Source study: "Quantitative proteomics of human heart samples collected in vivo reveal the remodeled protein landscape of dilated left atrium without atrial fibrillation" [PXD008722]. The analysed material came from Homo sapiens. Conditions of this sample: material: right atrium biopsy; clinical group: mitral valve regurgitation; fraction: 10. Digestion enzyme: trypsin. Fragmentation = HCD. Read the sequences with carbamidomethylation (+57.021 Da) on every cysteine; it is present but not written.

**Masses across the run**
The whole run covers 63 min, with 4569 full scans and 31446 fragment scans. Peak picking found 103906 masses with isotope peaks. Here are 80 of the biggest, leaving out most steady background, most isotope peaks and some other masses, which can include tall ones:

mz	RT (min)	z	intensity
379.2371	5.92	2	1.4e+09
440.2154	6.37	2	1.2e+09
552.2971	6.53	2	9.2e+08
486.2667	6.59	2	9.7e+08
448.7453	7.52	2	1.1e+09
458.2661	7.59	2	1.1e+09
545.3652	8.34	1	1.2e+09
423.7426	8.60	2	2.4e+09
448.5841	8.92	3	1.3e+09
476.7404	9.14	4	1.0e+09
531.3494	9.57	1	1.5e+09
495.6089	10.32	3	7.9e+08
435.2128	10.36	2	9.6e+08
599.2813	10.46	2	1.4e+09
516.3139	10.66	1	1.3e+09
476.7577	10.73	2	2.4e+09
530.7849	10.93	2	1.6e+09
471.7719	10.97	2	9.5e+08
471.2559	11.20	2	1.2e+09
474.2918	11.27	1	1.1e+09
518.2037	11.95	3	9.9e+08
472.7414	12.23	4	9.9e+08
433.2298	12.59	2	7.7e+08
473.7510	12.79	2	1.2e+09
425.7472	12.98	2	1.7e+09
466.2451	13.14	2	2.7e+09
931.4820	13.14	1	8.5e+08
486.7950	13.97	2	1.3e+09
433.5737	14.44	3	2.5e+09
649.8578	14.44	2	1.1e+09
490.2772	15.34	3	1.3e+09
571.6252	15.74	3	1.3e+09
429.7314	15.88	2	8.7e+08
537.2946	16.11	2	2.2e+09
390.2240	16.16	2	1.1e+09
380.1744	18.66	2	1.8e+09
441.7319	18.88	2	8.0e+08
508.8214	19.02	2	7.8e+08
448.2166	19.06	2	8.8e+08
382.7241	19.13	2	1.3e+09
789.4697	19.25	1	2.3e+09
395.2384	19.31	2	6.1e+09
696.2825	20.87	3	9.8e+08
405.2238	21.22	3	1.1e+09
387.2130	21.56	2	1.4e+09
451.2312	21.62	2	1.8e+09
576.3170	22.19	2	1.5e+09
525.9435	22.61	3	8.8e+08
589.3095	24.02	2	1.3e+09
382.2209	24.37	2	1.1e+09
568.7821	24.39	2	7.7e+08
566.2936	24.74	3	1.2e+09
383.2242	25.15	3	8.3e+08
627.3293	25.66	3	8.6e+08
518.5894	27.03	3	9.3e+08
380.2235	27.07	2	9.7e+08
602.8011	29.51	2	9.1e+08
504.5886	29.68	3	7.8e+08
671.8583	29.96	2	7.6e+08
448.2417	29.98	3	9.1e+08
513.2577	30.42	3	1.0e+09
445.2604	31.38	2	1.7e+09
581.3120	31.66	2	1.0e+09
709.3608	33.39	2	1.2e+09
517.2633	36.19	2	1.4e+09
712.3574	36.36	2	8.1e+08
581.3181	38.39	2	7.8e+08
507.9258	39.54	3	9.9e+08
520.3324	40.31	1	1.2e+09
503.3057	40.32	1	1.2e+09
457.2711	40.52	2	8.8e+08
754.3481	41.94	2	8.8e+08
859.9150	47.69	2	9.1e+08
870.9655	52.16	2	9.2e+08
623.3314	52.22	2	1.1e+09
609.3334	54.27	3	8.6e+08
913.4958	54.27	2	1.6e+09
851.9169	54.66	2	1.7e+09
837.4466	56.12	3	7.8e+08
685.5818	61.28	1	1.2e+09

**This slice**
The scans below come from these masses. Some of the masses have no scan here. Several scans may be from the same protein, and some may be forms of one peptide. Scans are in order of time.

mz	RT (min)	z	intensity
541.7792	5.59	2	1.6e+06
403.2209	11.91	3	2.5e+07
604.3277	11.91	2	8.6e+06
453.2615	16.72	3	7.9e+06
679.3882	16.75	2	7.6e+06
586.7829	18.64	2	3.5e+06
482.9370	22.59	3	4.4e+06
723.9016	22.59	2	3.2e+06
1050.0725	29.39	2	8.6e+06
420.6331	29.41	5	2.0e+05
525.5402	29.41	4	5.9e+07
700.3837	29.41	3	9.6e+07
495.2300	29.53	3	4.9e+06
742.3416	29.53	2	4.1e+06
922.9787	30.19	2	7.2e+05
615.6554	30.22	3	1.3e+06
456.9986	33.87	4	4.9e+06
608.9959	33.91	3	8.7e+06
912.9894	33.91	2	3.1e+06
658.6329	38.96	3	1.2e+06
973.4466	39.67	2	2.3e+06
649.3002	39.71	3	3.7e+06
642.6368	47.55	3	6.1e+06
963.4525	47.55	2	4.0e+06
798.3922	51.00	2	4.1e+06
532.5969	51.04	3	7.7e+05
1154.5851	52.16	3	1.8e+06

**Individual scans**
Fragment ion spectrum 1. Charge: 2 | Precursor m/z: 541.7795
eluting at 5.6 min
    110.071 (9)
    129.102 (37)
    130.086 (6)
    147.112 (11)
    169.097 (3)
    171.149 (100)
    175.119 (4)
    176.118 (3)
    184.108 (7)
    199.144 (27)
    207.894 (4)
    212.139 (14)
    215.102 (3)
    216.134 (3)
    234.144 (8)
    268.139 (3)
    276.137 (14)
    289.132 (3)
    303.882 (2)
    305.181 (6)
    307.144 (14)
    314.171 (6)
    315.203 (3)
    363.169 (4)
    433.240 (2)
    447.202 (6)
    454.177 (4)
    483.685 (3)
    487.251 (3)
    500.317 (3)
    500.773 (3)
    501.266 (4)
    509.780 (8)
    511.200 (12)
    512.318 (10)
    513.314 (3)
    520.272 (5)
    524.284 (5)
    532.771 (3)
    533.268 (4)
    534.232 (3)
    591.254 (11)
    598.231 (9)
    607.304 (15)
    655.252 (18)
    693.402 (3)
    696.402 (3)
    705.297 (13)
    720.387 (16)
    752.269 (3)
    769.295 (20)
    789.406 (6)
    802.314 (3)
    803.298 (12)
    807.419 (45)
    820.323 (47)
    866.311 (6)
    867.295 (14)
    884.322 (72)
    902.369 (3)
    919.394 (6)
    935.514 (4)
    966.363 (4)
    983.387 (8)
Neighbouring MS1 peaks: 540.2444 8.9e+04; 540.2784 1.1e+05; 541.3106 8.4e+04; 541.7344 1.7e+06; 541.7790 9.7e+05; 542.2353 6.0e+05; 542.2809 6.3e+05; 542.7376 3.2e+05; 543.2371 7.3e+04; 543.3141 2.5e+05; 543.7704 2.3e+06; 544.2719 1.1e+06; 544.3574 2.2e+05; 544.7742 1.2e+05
Matches:
#1 M[Oxidation]KSLSSQASK [high]
Matched peaks:
807.419: y8
129.102: y1-H2O
720.387: y7
607.304: y6
276.137: b2
212.139: b2-CH4SO
147.112: y1
509.780: precursor-CH4SO²⁺
234.144: y2
130.086: y1-NH3
305.181: y3
789.406: y8-H2O
520.272: y5
363.169: b3
533.268: precursor-NH3²⁺
935.514: y9
532.771: precursor-H2O²⁺
216.134: y2-H2O
433.240: y4

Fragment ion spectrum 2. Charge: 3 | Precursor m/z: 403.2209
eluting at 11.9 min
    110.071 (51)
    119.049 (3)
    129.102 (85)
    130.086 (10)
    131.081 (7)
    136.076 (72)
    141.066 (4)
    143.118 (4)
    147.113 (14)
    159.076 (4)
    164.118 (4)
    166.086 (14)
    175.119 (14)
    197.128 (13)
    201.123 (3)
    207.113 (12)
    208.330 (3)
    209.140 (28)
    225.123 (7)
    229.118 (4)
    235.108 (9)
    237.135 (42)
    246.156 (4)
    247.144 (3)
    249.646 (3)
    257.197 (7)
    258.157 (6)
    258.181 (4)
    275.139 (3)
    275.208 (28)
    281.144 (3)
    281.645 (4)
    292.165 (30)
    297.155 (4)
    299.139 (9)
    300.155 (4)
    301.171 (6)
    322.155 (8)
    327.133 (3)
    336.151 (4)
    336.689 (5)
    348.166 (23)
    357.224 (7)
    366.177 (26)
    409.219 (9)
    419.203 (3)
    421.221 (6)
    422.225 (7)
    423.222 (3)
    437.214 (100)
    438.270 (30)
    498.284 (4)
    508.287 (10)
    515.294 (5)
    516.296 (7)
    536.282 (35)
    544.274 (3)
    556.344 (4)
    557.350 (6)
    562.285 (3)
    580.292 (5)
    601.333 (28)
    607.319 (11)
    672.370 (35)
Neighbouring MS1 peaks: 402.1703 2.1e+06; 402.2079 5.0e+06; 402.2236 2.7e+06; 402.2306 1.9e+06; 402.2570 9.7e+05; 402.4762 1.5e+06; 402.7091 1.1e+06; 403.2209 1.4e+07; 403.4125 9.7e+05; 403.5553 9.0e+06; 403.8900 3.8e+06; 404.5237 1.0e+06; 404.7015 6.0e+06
Matches:
#1 HVEAVAYYKK [high]
Matched peaks:
437.214: b4
129.102: y1-H2O
136.076: Imm-Y
110.071: Imm-H
237.135: b2
672.370: y5
536.282: b5
292.165: internal-YK
438.270: y3
601.333: y4
209.140: a2
275.208: y2
366.177: b3
348.166: b3-H2O
147.113: y1
207.113: internal-AY-CO
607.319: b6
130.086: y1-NH3
508.287: a5
299.139: internal-YY-CO
235.108: internal-AY
409.219: a4
257.197: y2-H2O
301.171: y4²⁺
336.689: y5²⁺
300.155: internal-VEA
229.118: internal-VE
258.181: y2-NH3
201.123: internal-VE-CO
327.133: internal-YY
419.203: b4-H2O

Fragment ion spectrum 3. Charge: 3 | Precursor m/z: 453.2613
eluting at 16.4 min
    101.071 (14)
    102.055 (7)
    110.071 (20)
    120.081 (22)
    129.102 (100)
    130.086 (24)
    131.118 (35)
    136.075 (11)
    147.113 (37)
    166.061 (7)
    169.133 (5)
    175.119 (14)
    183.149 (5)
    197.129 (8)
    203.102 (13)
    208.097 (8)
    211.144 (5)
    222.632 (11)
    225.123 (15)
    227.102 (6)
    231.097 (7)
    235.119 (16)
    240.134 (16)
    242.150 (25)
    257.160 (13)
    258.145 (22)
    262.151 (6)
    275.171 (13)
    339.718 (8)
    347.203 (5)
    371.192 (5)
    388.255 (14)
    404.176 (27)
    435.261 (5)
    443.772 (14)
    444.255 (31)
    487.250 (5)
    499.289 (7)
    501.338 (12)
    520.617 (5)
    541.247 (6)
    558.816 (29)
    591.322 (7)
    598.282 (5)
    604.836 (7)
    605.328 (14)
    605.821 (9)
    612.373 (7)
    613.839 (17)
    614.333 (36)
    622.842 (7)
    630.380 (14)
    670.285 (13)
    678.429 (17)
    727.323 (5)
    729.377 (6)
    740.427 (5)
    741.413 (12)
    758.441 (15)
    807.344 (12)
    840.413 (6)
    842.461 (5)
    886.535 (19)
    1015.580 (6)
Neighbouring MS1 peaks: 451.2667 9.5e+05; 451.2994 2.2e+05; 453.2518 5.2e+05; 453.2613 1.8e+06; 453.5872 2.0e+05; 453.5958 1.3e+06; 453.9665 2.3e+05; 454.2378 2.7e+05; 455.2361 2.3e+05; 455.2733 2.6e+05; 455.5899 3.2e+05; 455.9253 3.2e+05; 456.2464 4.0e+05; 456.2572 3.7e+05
Matches:
#1 LQTEKQELLQK [high]
Matched peaks:
129.102: y1-H2O
147.113: y1
614.333: y10-NH3²⁺
558.816: y9²⁺
242.150: b2
130.086: y1-NH3
258.145: y2-NH3
886.535: y7
613.839: y10-H2O²⁺
758.441: y6
225.123: b2-NH3
630.380: y5
443.772: y7²⁺
101.071: Imm-Q
388.255: y3
275.171: y2
257.160: y2-H2O
203.102: internal-TE-CO
741.413: y6-NH3
501.338: y4
231.097: internal-TE
499.289: y8-H2O²⁺
612.373: y5-H2O
102.055: Imm-E
622.842: y10²⁺
840.413: b7-NH3
1015.580: y8
740.427: y6-H2O
487.250: internal-QTEK
371.192: internal-QEL
435.261: y7-NH3²⁺

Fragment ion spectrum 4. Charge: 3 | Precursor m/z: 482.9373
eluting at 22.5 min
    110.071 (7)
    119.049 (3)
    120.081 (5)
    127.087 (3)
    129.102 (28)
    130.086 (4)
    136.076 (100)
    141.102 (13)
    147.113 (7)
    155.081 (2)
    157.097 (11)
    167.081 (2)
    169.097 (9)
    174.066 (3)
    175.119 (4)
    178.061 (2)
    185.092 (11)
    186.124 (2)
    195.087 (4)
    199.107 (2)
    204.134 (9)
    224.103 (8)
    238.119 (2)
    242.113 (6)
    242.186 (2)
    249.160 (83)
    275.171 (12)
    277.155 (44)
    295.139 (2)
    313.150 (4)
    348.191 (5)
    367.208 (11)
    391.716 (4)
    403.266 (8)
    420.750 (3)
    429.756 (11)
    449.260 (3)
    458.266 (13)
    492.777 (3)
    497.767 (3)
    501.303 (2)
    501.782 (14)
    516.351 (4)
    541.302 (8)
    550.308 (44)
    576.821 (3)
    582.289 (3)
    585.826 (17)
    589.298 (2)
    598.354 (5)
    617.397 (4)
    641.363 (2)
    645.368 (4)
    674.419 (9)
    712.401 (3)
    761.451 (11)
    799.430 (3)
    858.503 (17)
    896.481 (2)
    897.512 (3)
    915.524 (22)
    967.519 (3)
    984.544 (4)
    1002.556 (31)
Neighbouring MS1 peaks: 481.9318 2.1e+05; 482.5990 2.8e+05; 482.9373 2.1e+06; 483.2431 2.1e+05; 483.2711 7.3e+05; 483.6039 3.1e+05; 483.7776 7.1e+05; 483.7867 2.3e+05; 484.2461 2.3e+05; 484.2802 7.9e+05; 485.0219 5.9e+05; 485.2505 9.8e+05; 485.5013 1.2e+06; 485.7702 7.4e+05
Matches:
#1 YLAPSGPSGTLKAGK [high]
Matched peaks:
136.076: Imm-Y
249.160: a2
550.308: y12²⁺
277.155: b2
1002.556: y11
129.102: y1-H2O
915.524: y10
585.826: y13²⁺
858.503: y9
501.782: y11²⁺
141.102: internal-AP-CO
458.266: y10²⁺
275.171: y3
429.756: y9²⁺
761.451: y8
367.208: y12³⁺
185.092: internal-PS
157.097: internal-PS-CO
169.097: internal-AP
204.134: y2
674.419: y7
403.266: y4
541.302: y12-H2O²⁺
224.103: internal-PSG-H2O
147.113: y1
242.113: internal-PSG
348.191: b3
984.544: y11-H2O
617.397: y6
516.351: y5
130.086: y1-NH3
313.150: internal-APSG
492.777: y11-H2O²⁺
576.821: y13-H2O²⁺
449.260: y10-H2O²⁺
127.087: internal-GP-CO
897.512: y10-H2O
420.750: y9-H2O²⁺
155.081: internal-GP
167.081: internal-PS-H2O
186.124: y2-H2O
589.298: b6
242.186: internal-LK

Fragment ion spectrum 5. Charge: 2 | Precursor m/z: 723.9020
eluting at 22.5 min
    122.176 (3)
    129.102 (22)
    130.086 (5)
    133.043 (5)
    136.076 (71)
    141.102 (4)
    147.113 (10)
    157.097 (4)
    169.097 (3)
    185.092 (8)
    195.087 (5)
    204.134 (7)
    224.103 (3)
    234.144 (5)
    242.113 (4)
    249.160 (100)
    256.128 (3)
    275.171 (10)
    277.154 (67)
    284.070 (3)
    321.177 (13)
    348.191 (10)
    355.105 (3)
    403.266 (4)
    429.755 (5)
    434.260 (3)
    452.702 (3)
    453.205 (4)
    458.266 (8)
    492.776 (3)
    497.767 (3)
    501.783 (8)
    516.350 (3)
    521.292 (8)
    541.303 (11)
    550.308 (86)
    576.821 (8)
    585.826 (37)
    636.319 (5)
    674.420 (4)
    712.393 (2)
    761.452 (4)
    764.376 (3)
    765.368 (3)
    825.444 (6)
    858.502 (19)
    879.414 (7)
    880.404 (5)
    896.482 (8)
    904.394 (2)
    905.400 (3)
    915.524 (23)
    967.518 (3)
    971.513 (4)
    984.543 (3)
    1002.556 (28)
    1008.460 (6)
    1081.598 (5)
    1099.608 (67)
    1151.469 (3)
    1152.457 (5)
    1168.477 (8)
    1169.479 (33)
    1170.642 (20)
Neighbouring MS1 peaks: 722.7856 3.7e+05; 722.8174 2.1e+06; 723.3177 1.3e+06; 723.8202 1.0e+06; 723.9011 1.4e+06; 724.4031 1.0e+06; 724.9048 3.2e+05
Same neutral mass as scan 4, in a different charge state and at about the same time. The peaks in common include that scan's y9, y9²⁺, y10, y10²⁺, y11, y11²⁺, y12²⁺ and y13²⁺.
Matches:
#1 YLAPSGPSGTLKAGK [high]
Matched peaks:
249.160: a2
550.308: y12²⁺
136.076: Imm-Y
277.154: b2
1099.608: y12
585.826: y13²⁺
1002.556: y11
915.524: y10
129.102: y1-H2O
1170.642: y13
858.502: y9
541.303: y12-H2O²⁺
348.191: b3
147.113: y1
275.171: y3
185.092: internal-PS
458.266: y10²⁺
576.821: y13-H2O²⁺
501.783: y11²⁺
204.134: y2
1081.598: y12-H2O
130.086: y1-NH3
429.755: y9²⁺
403.266: y4
141.102: internal-AP-CO
157.097: internal-PS-CO
242.113: internal-PSG
674.420: y7
761.452: y8
169.097: internal-AP
224.103: internal-PSG-H2O
516.350: y5
492.776: y11-H2O²⁺
256.128: internal-APS
984.543: y11-H2O

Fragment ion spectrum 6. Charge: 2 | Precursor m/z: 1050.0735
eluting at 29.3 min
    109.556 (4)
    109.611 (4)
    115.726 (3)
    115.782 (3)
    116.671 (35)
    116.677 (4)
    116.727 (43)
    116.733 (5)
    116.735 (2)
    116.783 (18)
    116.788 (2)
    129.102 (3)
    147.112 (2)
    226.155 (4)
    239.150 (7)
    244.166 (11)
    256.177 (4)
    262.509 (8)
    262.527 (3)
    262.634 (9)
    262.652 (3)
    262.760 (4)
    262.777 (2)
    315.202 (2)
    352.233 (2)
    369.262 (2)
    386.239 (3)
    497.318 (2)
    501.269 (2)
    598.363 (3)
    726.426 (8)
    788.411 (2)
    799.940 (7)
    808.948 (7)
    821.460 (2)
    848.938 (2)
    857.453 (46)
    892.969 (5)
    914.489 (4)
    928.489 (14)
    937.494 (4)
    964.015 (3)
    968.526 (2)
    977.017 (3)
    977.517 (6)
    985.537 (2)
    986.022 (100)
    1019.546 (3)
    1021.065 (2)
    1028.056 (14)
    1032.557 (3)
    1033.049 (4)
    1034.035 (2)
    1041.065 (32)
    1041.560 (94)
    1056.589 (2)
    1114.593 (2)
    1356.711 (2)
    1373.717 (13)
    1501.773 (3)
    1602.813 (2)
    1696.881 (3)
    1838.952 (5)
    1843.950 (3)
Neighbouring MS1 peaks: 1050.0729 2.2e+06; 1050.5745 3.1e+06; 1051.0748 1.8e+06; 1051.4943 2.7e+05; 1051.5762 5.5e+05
Matches:
#1 VRIQTQPGYANTLRDAAPK [high]
Matched peaks:
1041.560: precursor-NH3²⁺
857.453: b15²⁺
1041.065: precursor-H2O²⁺
928.489: b17²⁺
1373.717: y13
244.166: y2
726.426: b6
799.940: b14²⁺
239.150: b2-NH3
977.517: b18²⁺ 13C
1838.952: b17-NH3
892.969: b16²⁺
226.155: y2-H2O
256.177: b2
386.239: y4
977.017: b18²⁺
1843.950: y17
129.102: y1-H2O
598.363: b5
1696.881: b15-NH3
1501.773: y14
501.269: y5
1602.813: y15
369.262: b3
985.537: y9
1056.589: y10
968.526: y9-NH3
352.233: b3-NH3
848.938: b15-NH3²⁺
1114.593: b10
147.112: y1
315.202: y3
497.318: b4

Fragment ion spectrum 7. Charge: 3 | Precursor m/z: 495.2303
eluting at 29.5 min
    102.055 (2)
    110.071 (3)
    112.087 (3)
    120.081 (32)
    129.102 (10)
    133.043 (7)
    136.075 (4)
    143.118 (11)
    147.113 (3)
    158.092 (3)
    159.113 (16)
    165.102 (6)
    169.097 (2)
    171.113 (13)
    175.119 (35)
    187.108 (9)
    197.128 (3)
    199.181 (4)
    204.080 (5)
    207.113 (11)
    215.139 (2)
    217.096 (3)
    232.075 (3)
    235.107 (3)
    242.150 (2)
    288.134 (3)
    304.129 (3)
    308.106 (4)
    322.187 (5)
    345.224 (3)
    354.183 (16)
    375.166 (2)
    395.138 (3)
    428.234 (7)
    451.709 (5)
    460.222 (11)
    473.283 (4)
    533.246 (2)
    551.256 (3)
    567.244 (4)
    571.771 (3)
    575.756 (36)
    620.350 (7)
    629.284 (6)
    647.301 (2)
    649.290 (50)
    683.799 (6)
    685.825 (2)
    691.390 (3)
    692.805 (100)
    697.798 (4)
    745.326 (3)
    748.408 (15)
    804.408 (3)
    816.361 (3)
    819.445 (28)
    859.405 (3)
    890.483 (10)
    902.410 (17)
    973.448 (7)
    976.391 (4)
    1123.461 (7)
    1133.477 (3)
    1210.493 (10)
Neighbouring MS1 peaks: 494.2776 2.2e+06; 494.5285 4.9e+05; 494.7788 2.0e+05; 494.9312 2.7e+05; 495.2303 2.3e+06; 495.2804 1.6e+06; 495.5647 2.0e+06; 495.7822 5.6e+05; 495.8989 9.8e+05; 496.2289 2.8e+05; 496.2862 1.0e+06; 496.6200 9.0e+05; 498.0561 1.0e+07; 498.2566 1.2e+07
Matches:
#1 VSFCAPDRNFDR [high]
Matched peaks:
692.805: y11²⁺
649.290: y10²⁺
575.756: y9²⁺
175.119: y1
120.081: Imm-F
902.410: y7-NH3
159.113: a2
354.183: y5²⁺
207.113: internal-SF-CO
460.222: y7²⁺
187.108: b2
973.448: y8-NH3
133.043: Imm-C(cam)
683.799: y11-H2O²⁺
451.709: y7-NH3²⁺
204.080: internal-CA-CO
567.244: y9-NH3²⁺
308.106: internal-FC
745.326: internal-PDRNFD
1133.477: y9-NH3
395.138: internal-SFC
232.075: internal-CA
112.087: Imm-R-NH3
235.107: internal-SF
217.096: internal-SF-H2O
158.092: y1-NH3
551.256: y4
533.246: y4-H2O
169.097: b2-H2O
Probable co-eluting peptide: VAAGAFQGLR [z=2] - b2 171.113, b3 242.150, y3 345.224, y4 473.283, y5 620.350, y6 691.390, y7 748.408, y8 819.445, y9 890.483

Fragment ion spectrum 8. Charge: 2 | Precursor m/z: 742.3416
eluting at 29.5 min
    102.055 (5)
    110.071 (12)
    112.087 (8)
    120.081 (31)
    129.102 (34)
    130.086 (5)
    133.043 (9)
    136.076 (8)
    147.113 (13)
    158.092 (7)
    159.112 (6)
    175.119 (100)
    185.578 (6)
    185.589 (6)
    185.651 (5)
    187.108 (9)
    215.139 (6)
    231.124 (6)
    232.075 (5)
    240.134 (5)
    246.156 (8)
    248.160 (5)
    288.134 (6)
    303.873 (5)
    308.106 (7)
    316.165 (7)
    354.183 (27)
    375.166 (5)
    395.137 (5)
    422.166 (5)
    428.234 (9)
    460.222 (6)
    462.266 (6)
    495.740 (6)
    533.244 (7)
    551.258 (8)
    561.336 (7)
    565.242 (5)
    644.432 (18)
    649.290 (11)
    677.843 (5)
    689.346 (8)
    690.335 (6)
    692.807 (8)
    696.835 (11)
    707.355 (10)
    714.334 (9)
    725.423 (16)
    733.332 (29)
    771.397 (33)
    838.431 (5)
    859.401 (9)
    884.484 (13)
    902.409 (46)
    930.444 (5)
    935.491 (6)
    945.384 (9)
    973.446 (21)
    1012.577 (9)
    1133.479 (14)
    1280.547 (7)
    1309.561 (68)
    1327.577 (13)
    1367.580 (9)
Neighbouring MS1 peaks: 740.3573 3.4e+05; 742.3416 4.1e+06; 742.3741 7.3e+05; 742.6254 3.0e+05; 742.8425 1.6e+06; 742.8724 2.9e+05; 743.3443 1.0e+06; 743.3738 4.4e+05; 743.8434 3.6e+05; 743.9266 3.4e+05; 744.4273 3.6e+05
The same neutral mass as scan 7, in a different charge state and at about the same time. The peaks in common include that scan's b2, y1, y4, y7²⁺, y10²⁺ and y11²⁺.
Matches:
#1 VSFCAPDRNFDR [high]
Matched peaks:
175.119: y1
1309.561: b11
902.409: y7-NH3
120.081: Imm-F
733.332: precursor-H2O²⁺
973.446: y8-NH3
1133.479: y9-NH3
649.290: y10²⁺
707.355: y5
187.108: b2
133.043: Imm-C(cam)
1367.580: y11-NH3
689.346: y5-H2O
692.807: y11²⁺
112.087: Imm-R-NH3
551.258: y4
158.092: y1-NH3
316.165: b3-H2O
308.106: internal-FC
1280.547: y10-NH3
533.244: y4-H2O
495.740: y8²⁺
159.112: a2
460.222: y7²⁺
690.335: y5-NH3
395.137: internal-SFC
232.075: internal-CA
565.242: b5

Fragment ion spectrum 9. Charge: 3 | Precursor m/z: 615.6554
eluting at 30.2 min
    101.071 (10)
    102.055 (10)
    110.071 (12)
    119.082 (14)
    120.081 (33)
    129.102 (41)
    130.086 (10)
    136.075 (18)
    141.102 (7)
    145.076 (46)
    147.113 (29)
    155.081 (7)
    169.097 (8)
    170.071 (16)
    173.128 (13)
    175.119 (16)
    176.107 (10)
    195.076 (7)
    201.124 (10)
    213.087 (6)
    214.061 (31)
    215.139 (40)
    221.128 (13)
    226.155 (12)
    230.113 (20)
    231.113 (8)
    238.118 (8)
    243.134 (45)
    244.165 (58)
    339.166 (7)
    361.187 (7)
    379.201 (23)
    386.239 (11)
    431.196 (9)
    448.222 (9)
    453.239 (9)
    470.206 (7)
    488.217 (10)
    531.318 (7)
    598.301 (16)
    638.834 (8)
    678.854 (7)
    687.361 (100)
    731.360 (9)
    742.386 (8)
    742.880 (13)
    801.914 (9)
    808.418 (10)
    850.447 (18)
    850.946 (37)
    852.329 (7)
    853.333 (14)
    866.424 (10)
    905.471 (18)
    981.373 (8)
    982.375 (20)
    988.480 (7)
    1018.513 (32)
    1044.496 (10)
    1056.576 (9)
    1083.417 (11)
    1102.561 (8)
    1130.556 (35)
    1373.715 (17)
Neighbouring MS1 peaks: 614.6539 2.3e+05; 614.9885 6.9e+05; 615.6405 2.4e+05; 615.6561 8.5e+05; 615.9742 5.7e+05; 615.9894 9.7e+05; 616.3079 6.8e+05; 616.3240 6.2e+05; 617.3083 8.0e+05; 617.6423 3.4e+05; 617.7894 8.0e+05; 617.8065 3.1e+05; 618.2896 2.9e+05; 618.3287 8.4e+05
Relative to scan 6, this peptide measures about 254.19 Da lighter. Shared peaks include scan 6's y1, y2, y4, y10 and y13. Moved by the same mass: that scan's b4 to 243.134 (b2 here).
Matches:
#1 IQ[Deamidated]TQPGYANTLRDAAPK [high]
Matched peaks:
687.361: y13²⁺
244.165: y2
243.134: b2
129.102: y1-H2O
215.139: a2
147.113: y1
136.075: Imm-Y
1373.715: y13
742.880: y14-NH3²⁺
226.155: y2-H2O
386.239: y4
101.071: Imm-Q
130.086: y1-NH3
801.914: y15²⁺
1056.576: y10
638.834: y12²⁺
742.386: y14-H2O²⁺
678.854: y13-NH3²⁺

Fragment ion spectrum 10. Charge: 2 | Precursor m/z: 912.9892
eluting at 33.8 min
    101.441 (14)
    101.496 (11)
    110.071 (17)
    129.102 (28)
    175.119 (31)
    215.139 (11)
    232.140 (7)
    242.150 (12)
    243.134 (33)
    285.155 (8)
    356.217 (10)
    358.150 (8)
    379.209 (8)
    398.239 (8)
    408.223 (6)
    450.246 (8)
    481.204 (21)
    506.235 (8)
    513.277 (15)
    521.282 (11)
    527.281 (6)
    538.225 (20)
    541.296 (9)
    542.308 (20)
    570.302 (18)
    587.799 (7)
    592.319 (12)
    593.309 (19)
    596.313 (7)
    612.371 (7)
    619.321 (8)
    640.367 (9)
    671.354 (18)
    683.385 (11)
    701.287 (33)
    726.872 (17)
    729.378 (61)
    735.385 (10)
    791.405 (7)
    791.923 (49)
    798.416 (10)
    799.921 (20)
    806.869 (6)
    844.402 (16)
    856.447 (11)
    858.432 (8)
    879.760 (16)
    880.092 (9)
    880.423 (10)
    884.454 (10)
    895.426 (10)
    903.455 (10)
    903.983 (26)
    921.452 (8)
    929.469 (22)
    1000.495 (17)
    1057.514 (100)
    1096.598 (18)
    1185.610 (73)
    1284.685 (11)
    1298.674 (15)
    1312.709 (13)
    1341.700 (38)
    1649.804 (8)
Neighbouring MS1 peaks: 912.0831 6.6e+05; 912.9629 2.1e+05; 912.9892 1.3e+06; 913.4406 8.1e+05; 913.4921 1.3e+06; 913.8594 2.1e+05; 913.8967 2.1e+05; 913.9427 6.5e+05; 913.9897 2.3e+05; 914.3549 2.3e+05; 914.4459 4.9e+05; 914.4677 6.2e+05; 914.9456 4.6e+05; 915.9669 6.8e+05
Matches:
#1 LELQGVKGGVDHAAAFGR [high]
Matched peaks:
1057.514: y11
1185.610: y12
729.378: y7
791.923: y16²⁺
1341.700: y14
243.134: b2
175.119: y1
903.983: precursor-H2O²⁺
593.309: y12²⁺
1096.598: b11
671.354: y14²⁺
1000.495: y10
726.872: y15-NH3²⁺
110.071: Imm-H
844.402: y8
592.319: y6
242.150: internal-LQ
1284.685: y13
215.139: a2
856.447: y17²⁺
521.282: y5
735.385: y15²⁺
356.217: b3
541.296: b5
640.367: b6
450.246: y4
379.209: y3
398.239: internal-LQGV
285.155: internal-QGV
232.140: y2
612.371: a6

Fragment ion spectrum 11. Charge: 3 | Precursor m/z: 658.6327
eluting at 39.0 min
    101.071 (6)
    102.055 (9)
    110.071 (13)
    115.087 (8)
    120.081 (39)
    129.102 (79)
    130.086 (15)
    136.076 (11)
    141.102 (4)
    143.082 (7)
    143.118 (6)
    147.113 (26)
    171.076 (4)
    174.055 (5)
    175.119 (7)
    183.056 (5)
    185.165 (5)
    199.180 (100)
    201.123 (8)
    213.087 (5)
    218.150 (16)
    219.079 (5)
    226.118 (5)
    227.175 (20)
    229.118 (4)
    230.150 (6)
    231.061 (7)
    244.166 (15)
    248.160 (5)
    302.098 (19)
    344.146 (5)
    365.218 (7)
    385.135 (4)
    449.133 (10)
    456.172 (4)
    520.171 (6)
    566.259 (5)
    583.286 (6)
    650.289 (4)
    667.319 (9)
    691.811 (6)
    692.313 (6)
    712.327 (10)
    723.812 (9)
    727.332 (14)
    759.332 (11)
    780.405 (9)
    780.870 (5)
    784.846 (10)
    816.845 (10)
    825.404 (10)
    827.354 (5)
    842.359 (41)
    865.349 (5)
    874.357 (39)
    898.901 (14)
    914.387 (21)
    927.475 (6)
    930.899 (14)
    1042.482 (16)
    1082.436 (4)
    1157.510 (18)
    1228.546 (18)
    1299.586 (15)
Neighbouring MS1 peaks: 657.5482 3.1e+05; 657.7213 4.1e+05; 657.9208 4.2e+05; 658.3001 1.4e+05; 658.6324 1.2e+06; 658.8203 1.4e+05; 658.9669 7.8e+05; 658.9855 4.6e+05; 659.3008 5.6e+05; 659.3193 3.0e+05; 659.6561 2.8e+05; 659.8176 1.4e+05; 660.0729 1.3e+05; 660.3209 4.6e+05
Matches:
#1 LLDDAM[Oxidation]AADKSDEW[Dioxidation]FAK [fairly high]
Matched peaks:
199.180: a2
129.102: y1-H2O
842.359: y15-CH4SO²⁺
120.081: Imm-F
874.357: y15²⁺
147.113: y1
914.387: y7
227.175: b2
302.098: internal-DDA
1157.510: y9
1228.546: y10
218.150: y2
1042.482: y8
130.086: y1-NH3
1299.586: y11
727.332: y13-CH4SO²⁺
898.901: y16-CH4SO²⁺
930.899: y16²⁺
759.332: y13²⁺
784.846: y14-CH4SO²⁺
816.845: y14²⁺
712.327: y5
449.133: internal-DDAM[Oxidation]
102.055: Imm-E
723.812: y12²⁺
115.087: internal-AA-CO
201.123: y2-NH3
365.218: y3
143.082: internal-AA
231.061: internal-DD
583.286: y4
692.313: y12-CH4SO²⁺ 13C
691.811: y12-CH4SO²⁺
827.354: y6
566.259: y4-NH3
865.349: y15-H2O²⁺
219.079: internal-AM[Oxidation]
344.146: internal-LDD
650.289: y11²⁺
229.118: internal-LD

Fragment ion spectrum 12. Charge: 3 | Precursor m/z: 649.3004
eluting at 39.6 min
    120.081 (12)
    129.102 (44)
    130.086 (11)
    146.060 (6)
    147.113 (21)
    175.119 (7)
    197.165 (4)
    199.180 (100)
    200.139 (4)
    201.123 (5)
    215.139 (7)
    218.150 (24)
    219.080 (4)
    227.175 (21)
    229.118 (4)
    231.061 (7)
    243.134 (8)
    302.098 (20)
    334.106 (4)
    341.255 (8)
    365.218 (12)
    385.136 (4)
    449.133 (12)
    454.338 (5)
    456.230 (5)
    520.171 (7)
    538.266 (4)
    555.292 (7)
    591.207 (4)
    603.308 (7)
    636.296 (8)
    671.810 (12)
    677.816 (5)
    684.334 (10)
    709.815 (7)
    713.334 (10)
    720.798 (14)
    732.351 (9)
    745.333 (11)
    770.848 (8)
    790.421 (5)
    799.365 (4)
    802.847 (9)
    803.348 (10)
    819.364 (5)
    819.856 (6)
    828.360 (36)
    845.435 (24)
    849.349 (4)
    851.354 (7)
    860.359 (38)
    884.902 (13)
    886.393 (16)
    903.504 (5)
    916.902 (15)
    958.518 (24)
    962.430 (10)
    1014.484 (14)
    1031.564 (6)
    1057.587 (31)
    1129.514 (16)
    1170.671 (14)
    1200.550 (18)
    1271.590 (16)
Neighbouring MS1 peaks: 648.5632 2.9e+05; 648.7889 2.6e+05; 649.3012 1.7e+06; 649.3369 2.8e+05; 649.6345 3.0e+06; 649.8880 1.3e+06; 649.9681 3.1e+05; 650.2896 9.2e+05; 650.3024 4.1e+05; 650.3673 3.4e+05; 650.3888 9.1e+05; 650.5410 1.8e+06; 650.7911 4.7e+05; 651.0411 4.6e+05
Relative to scan 11, this peptide measures about 28.00 Da lighter. Shared peaks include that scan's b2, y1, y2 and y3. Shifted by that mass: scan 11's y4 to 555.292, y5 to 684.334, y6 to 799.365, y7 to 886.393, y8 to 1014.484.
Matches:
#1 LLDDAM[Oxidation]AADKSDEW[Trp->Kynurenin]FAK [fairly high]
Matched peaks:
199.180: a2
129.102: y1-H2O
860.359: y15²⁺
828.360: y15-CH4SO²⁺
218.150: y2
147.113: y1
227.175: b2
302.098: internal-DDA
1200.550: y10
886.393: y7
1129.514: y9
1271.590: y11
916.902: y16²⁺
1014.484: y8
884.902: y16-CH4SO²⁺
120.081: Imm-F
449.133: internal-DDAM[Oxidation]
365.218: y3
130.086: y1-NH3
745.333: y13²⁺
803.348: y14²⁺ 13C
713.334: y13-CH4SO²⁺
684.334: y5
802.847: y14²⁺
770.848: y14-CH4SO²⁺
636.296: y11²⁺
555.292: y4
231.061: internal-DD
709.815: y12²⁺
851.354: y15-H2O²⁺
201.123: y2-NH3
677.816: y12-CH4SO²⁺
538.266: y4-NH3
219.080: internal-AM[Oxidation]
200.139: y2-H2O
334.106: internal-DAM[Oxidation]
229.118: internal-LD
799.365: y6

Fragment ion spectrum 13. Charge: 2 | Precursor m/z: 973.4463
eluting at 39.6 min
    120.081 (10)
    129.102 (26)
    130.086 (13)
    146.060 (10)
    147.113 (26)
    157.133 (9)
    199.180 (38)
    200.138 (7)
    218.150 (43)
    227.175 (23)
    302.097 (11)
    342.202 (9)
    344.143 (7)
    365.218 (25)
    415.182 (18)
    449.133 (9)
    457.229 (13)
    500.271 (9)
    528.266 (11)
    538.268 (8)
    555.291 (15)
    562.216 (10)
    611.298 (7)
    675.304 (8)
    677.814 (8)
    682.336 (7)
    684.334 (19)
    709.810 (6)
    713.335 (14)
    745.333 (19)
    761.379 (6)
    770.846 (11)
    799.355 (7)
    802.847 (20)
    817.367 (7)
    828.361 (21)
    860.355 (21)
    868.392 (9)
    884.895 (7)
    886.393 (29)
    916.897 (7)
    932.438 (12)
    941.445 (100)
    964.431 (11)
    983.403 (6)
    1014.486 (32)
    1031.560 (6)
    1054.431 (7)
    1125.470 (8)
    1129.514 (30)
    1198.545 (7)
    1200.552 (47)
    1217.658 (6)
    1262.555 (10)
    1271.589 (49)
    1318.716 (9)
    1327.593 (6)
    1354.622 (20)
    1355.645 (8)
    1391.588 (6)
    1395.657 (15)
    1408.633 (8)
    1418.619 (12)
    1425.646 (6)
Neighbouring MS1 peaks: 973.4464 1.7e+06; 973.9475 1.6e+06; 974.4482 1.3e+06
The same neutral mass as scan 12, in a different charge state and at about the same time. Shared peaks include scan 12's y9, y10, y11, y12²⁺, y13²⁺, y14²⁺, y15²⁺ and y16²⁺.
Matches:
#1 LLDDAM[Oxidation]AADKSDEW[Trp->Kynurenin]FAK [fairly high]
Matched peaks:
941.445: precursor-CH4SO²⁺
1271.589: y11
1200.552: y10
218.150: y2
199.180: a2
1014.486: y8
1129.514: y9
886.393: y7
129.102: y1-H2O
147.113: y1
365.218: y3
227.175: b2
828.361: y15-CH4SO²⁺
860.355: y15²⁺
1354.622: y12-CH4SO
802.847: y14²⁺
684.334: y5
745.333: y13²⁺
415.182: internal-LDDA
555.291: y4
713.335: y13-CH4SO²⁺
457.229: b4
130.086: y1-NH3
1418.619: y12
528.266: b5
770.846: y14-CH4SO²⁺
302.097: internal-DDA
964.431: precursor-H2O²⁺
120.081: Imm-F
1262.555: b12
342.202: b3
500.271: a5
449.133: internal-DDAM[Oxidation]
675.304: b6
538.268: y4-NH3
677.814: y12-CH4SO²⁺
799.355: y6
344.143: internal-LDD
611.298: b6-CH4SO
916.897: y16²⁺
200.138: y2-H2O
817.367: b8
682.336: b7-CH4SO
709.810: y12²⁺
1327.593: b13-CH4SO
1391.588: b13

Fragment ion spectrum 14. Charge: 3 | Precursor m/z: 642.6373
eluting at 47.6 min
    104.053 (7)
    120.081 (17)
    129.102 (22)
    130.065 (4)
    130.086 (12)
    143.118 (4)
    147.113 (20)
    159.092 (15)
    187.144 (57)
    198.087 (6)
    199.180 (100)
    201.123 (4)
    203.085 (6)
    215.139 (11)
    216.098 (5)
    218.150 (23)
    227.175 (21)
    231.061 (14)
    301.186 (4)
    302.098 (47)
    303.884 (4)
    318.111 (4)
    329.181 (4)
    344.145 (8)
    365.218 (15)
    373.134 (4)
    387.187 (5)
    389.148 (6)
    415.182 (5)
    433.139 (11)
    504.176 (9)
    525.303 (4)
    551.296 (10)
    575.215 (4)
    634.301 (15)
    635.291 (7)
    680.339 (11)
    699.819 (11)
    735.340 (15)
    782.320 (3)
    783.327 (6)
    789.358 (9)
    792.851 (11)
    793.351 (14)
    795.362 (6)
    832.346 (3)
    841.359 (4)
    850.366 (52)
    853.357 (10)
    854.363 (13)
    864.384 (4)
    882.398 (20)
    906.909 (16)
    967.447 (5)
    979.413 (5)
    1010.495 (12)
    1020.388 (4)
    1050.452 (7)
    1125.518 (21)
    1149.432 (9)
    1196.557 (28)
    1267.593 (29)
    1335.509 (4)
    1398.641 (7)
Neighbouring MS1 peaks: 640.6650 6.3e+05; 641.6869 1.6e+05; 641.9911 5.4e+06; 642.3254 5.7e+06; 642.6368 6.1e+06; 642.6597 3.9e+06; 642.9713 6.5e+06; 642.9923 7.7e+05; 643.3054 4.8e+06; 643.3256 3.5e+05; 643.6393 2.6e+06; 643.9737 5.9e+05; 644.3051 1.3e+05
Relative to scan 13, this peptide measures about 19.99 Da lighter. Shared peaks include scan 13's b2, y1, y2 and y3. Moved by the same mass, divided by the ion's charge: that scan's y12 to 1398.641, y12²⁺ to 699.819, y13²⁺ to 735.340, y14²⁺ to 792.851, y15²⁺ to 850.366.
Matches:
#1 LLDDAMAADKSDEWFAK [high]
Matched peaks:
199.180: a2
850.366: y15²⁺
302.098: internal-DDA
1267.593: y11
1196.557: y10
218.150: y2
129.102: y1-H2O
227.175: b2
1125.518: y9
882.398: y7
147.113: y1
120.081: Imm-F
906.909: y16²⁺
735.340: y13²⁺
634.301: y11²⁺
159.092: Imm-W
365.218: y3
231.061: internal-DD
793.351: y14²⁺ 13C
130.086: y1-NH3
1010.495: y8
792.851: y14²⁺
699.819: y12²⁺
680.339: y5
433.139: internal-DDAM
551.296: y4
344.145: internal-LDD
1398.641: y12
104.053: Imm-M
389.148: internal-DAMA
795.362: y6
203.085: internal-AM
415.182: internal-LDDA
318.111: internal-DAM
201.123: y2-NH3
864.384: y7-H2O
841.359: y15-H2O²⁺

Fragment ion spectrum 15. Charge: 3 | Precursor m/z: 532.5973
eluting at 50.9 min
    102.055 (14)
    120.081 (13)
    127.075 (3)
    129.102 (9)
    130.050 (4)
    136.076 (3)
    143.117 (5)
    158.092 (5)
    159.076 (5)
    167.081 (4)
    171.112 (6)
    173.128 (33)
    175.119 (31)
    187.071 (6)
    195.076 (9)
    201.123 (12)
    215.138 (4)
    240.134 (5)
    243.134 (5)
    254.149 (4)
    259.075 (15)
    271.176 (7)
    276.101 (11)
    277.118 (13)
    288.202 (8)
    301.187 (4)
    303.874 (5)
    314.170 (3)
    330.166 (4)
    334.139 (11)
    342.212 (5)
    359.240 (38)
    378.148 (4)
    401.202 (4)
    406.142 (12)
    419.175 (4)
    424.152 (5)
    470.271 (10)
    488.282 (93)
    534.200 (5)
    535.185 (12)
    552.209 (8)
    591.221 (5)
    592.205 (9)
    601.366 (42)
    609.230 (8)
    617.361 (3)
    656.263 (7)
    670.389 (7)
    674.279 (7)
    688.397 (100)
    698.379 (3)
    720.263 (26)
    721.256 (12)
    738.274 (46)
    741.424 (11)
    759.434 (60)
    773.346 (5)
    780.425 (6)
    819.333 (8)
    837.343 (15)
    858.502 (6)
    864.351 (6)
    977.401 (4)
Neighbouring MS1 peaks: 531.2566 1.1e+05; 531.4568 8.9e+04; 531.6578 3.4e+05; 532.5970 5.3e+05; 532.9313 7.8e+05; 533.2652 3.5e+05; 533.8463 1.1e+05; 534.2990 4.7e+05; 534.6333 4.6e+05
Matches:
#1 QM[Oxidation]FEGEVASLEALR [high]
Matched peaks:
688.397: y6
488.282: y4
759.434: y7
738.274: b6
601.366: y5
359.240: y3
173.128: internal-SL-CO
175.119: y1
720.263: b6-H2O
837.343: b7
259.075: b2-NH3
102.055: Imm-E
120.081: Imm-F
277.118: internal-FE
406.142: b3-NH3
201.123: internal-SL
535.185: b4-NH3
741.424: y7-H2O
334.139: internal-FEG
276.101: b2
470.271: y4-H2O
592.205: b5-NH3
819.333: b7-H2O
288.202: y2
609.230: b5
552.209: b4
271.176: y2-NH3
674.279: b6-CH4SO
670.389: y6-H2O
858.502: y8
187.071: internal-EG
171.112: internal-VA
342.212: y3-NH3
143.117: internal-VA-CO
424.152: internal-M[Oxidation]FE
159.076: internal-AS
534.200: b4-H2O
773.346: b7-CH4SO
243.134: internal-LE
591.221: b5-H2O
158.092: y1-NH3
215.138: internal-LE-CO
401.202: internal-ASLE
330.166: internal-SLE
301.187: y5²⁺
977.401: b9-H2O
314.170: internal-LEA

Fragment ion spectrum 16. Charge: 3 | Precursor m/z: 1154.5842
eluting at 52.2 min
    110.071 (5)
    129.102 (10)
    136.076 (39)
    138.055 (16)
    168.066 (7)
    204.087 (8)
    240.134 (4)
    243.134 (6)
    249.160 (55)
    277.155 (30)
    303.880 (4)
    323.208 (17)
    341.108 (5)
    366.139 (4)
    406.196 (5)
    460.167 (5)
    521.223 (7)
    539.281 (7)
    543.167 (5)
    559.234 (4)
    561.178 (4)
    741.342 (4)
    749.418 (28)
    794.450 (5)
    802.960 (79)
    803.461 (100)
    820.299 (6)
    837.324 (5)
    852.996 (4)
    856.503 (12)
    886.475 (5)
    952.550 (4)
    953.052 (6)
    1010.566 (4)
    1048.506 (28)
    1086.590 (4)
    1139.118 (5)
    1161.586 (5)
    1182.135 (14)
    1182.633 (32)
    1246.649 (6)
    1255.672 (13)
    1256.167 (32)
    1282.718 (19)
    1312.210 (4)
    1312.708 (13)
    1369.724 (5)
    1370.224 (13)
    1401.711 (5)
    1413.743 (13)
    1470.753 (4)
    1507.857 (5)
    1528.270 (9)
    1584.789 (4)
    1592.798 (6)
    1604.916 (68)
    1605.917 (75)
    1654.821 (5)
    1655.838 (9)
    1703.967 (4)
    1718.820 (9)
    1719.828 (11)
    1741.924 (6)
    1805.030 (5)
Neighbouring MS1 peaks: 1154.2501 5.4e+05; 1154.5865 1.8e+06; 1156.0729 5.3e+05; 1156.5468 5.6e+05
Matches:
#1 YLEDNSDLFSEQDVTVPPKPVSLHPLYQTK picked at isotope +2 [medium]
#2 YLEDNSDLFSEQ[Deamidated]DVTVPPKPVSLHPLYQTK picked at isotope +1 [very low]
#3 YLEDN[Deamidated]SDLFSEQDVTVPPKPVSLHPLYQTK picked at isotope +1 [very low]
The 1 Da shift has two readings: isotope or deamidation.
Matched peaks under the best match:
803.461: y14²⁺ 13C
802.960: y14²⁺
1605.917: y14 13C
1604.916: y14
249.160: a2
136.076: Imm-Y
1256.167: y22²⁺ 13C
1182.633: y21²⁺ 13C
277.155: b2
749.418: y6
1282.718: y11
323.208: internal-PPK
1182.135: y21²⁺
1312.708: y23²⁺ 13C
1255.672: y22²⁺
1370.224: y24²⁺ 13C
129.102: y1-H2O
521.223: b4
539.281: y4
820.299: b7-NH3
953.052: y17²⁺ 13C
243.134: internal-LE
1246.649: y22-H2O²⁺
886.475: y7
837.324: b7
406.196: b3
1805.030: y16
1507.857: y13
794.450: y14-NH3²⁺
460.167: internal-SEQD
1369.724: y24²⁺
110.071: Imm-H
1086.590: y9
952.550: y17²⁺
1703.967: y15
1312.210: y23²⁺

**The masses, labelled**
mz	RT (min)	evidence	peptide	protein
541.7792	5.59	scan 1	M[Oxidation]KSLSSQASK	FN3K
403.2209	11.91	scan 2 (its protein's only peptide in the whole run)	HVEAVAYYKK	SGTA (rests on one peptide)
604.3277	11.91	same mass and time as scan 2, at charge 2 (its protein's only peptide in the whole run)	HVEAVAYYKK	SGTA (rests on one peptide)
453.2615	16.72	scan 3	LQTEKQELLQK	USO1
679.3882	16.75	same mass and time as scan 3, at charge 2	LQTEKQELLQK	USO1
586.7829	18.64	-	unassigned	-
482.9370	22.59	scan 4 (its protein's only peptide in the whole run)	YLAPSGPSGTLKAGK	FSCN1 (rests on one peptide)
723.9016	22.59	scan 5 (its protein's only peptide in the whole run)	YLAPSGPSGTLKAGK	FSCN1 (rests on one peptide)
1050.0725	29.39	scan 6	VRIQTQPGYANTLRDAAPK	SLC25A3
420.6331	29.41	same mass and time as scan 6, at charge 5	VRIQTQPGYANTLRDAAPK	SLC25A3
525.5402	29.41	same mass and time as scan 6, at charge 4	VRIQTQPGYANTLRDAAPK	SLC25A3
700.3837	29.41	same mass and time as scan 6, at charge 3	VRIQTQPGYANTLRDAAPK	SLC25A3
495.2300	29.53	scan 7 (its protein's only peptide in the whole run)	VSFCAPDRNFDR	NUMB (rests on one peptide)
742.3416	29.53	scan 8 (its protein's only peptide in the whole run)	VSFCAPDRNFDR	NUMB (rests on one peptide)
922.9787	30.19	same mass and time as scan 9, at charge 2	IQ[Deamidated]TQPGYANTLRDAAPK	SLC25A3
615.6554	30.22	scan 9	IQ[Deamidated]TQPGYANTLRDAAPK	SLC25A3
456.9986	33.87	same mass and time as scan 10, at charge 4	LELQGVKGGVDHAAAFGR	GLOD4
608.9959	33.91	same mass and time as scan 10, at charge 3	LELQGVKGGVDHAAAFGR	GLOD4
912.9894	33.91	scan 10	LELQGVKGGVDHAAAFGR	GLOD4
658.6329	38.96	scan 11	LLDDAM[Oxidation]AADKSDEW[Dioxidation]FAK	GLOD4
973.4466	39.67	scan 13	LLDDAM[Oxidation]AADKSDEW[Trp->Kynurenin]FAK	GLOD4
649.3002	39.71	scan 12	LLDDAM[Oxidation]AADKSDEW[Trp->Kynurenin]FAK	GLOD4
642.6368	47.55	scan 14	LLDDAMAADKSDEWFAK	GLOD4
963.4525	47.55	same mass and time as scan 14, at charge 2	LLDDAMAADKSDEWFAK	GLOD4
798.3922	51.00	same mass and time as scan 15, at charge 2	QM[Oxidation]FEGEVASLEALR	FN3K
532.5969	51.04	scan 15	QM[Oxidation]FEGEVASLEALR	FN3K
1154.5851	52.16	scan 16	YLEDNSDLFSEQDVTVPPKPVSLHPLYQTK picked at isotope +2 (uncertain)	MLIP

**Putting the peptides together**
- Scans 1 and 15: 2 peptides of Fructosamine-3-kinase (FN3K, Q9H479). These scans cover residues 50-63 and 93-102 of its 309 residues.
- Scans 6 and 9: 2 peptides of Solute carrier family 25 member 3 (SLC25A3, Q00325). These scans cover residues 188-206 of its 362 residues.
- Scans 10, 11, 12, 13 and 14: 2 peptides of Glyoxalase domain-containing protein 4 (GLOD4, Q9HC38). These scans cover residues 199-216 and 289-305 of its 313 residues.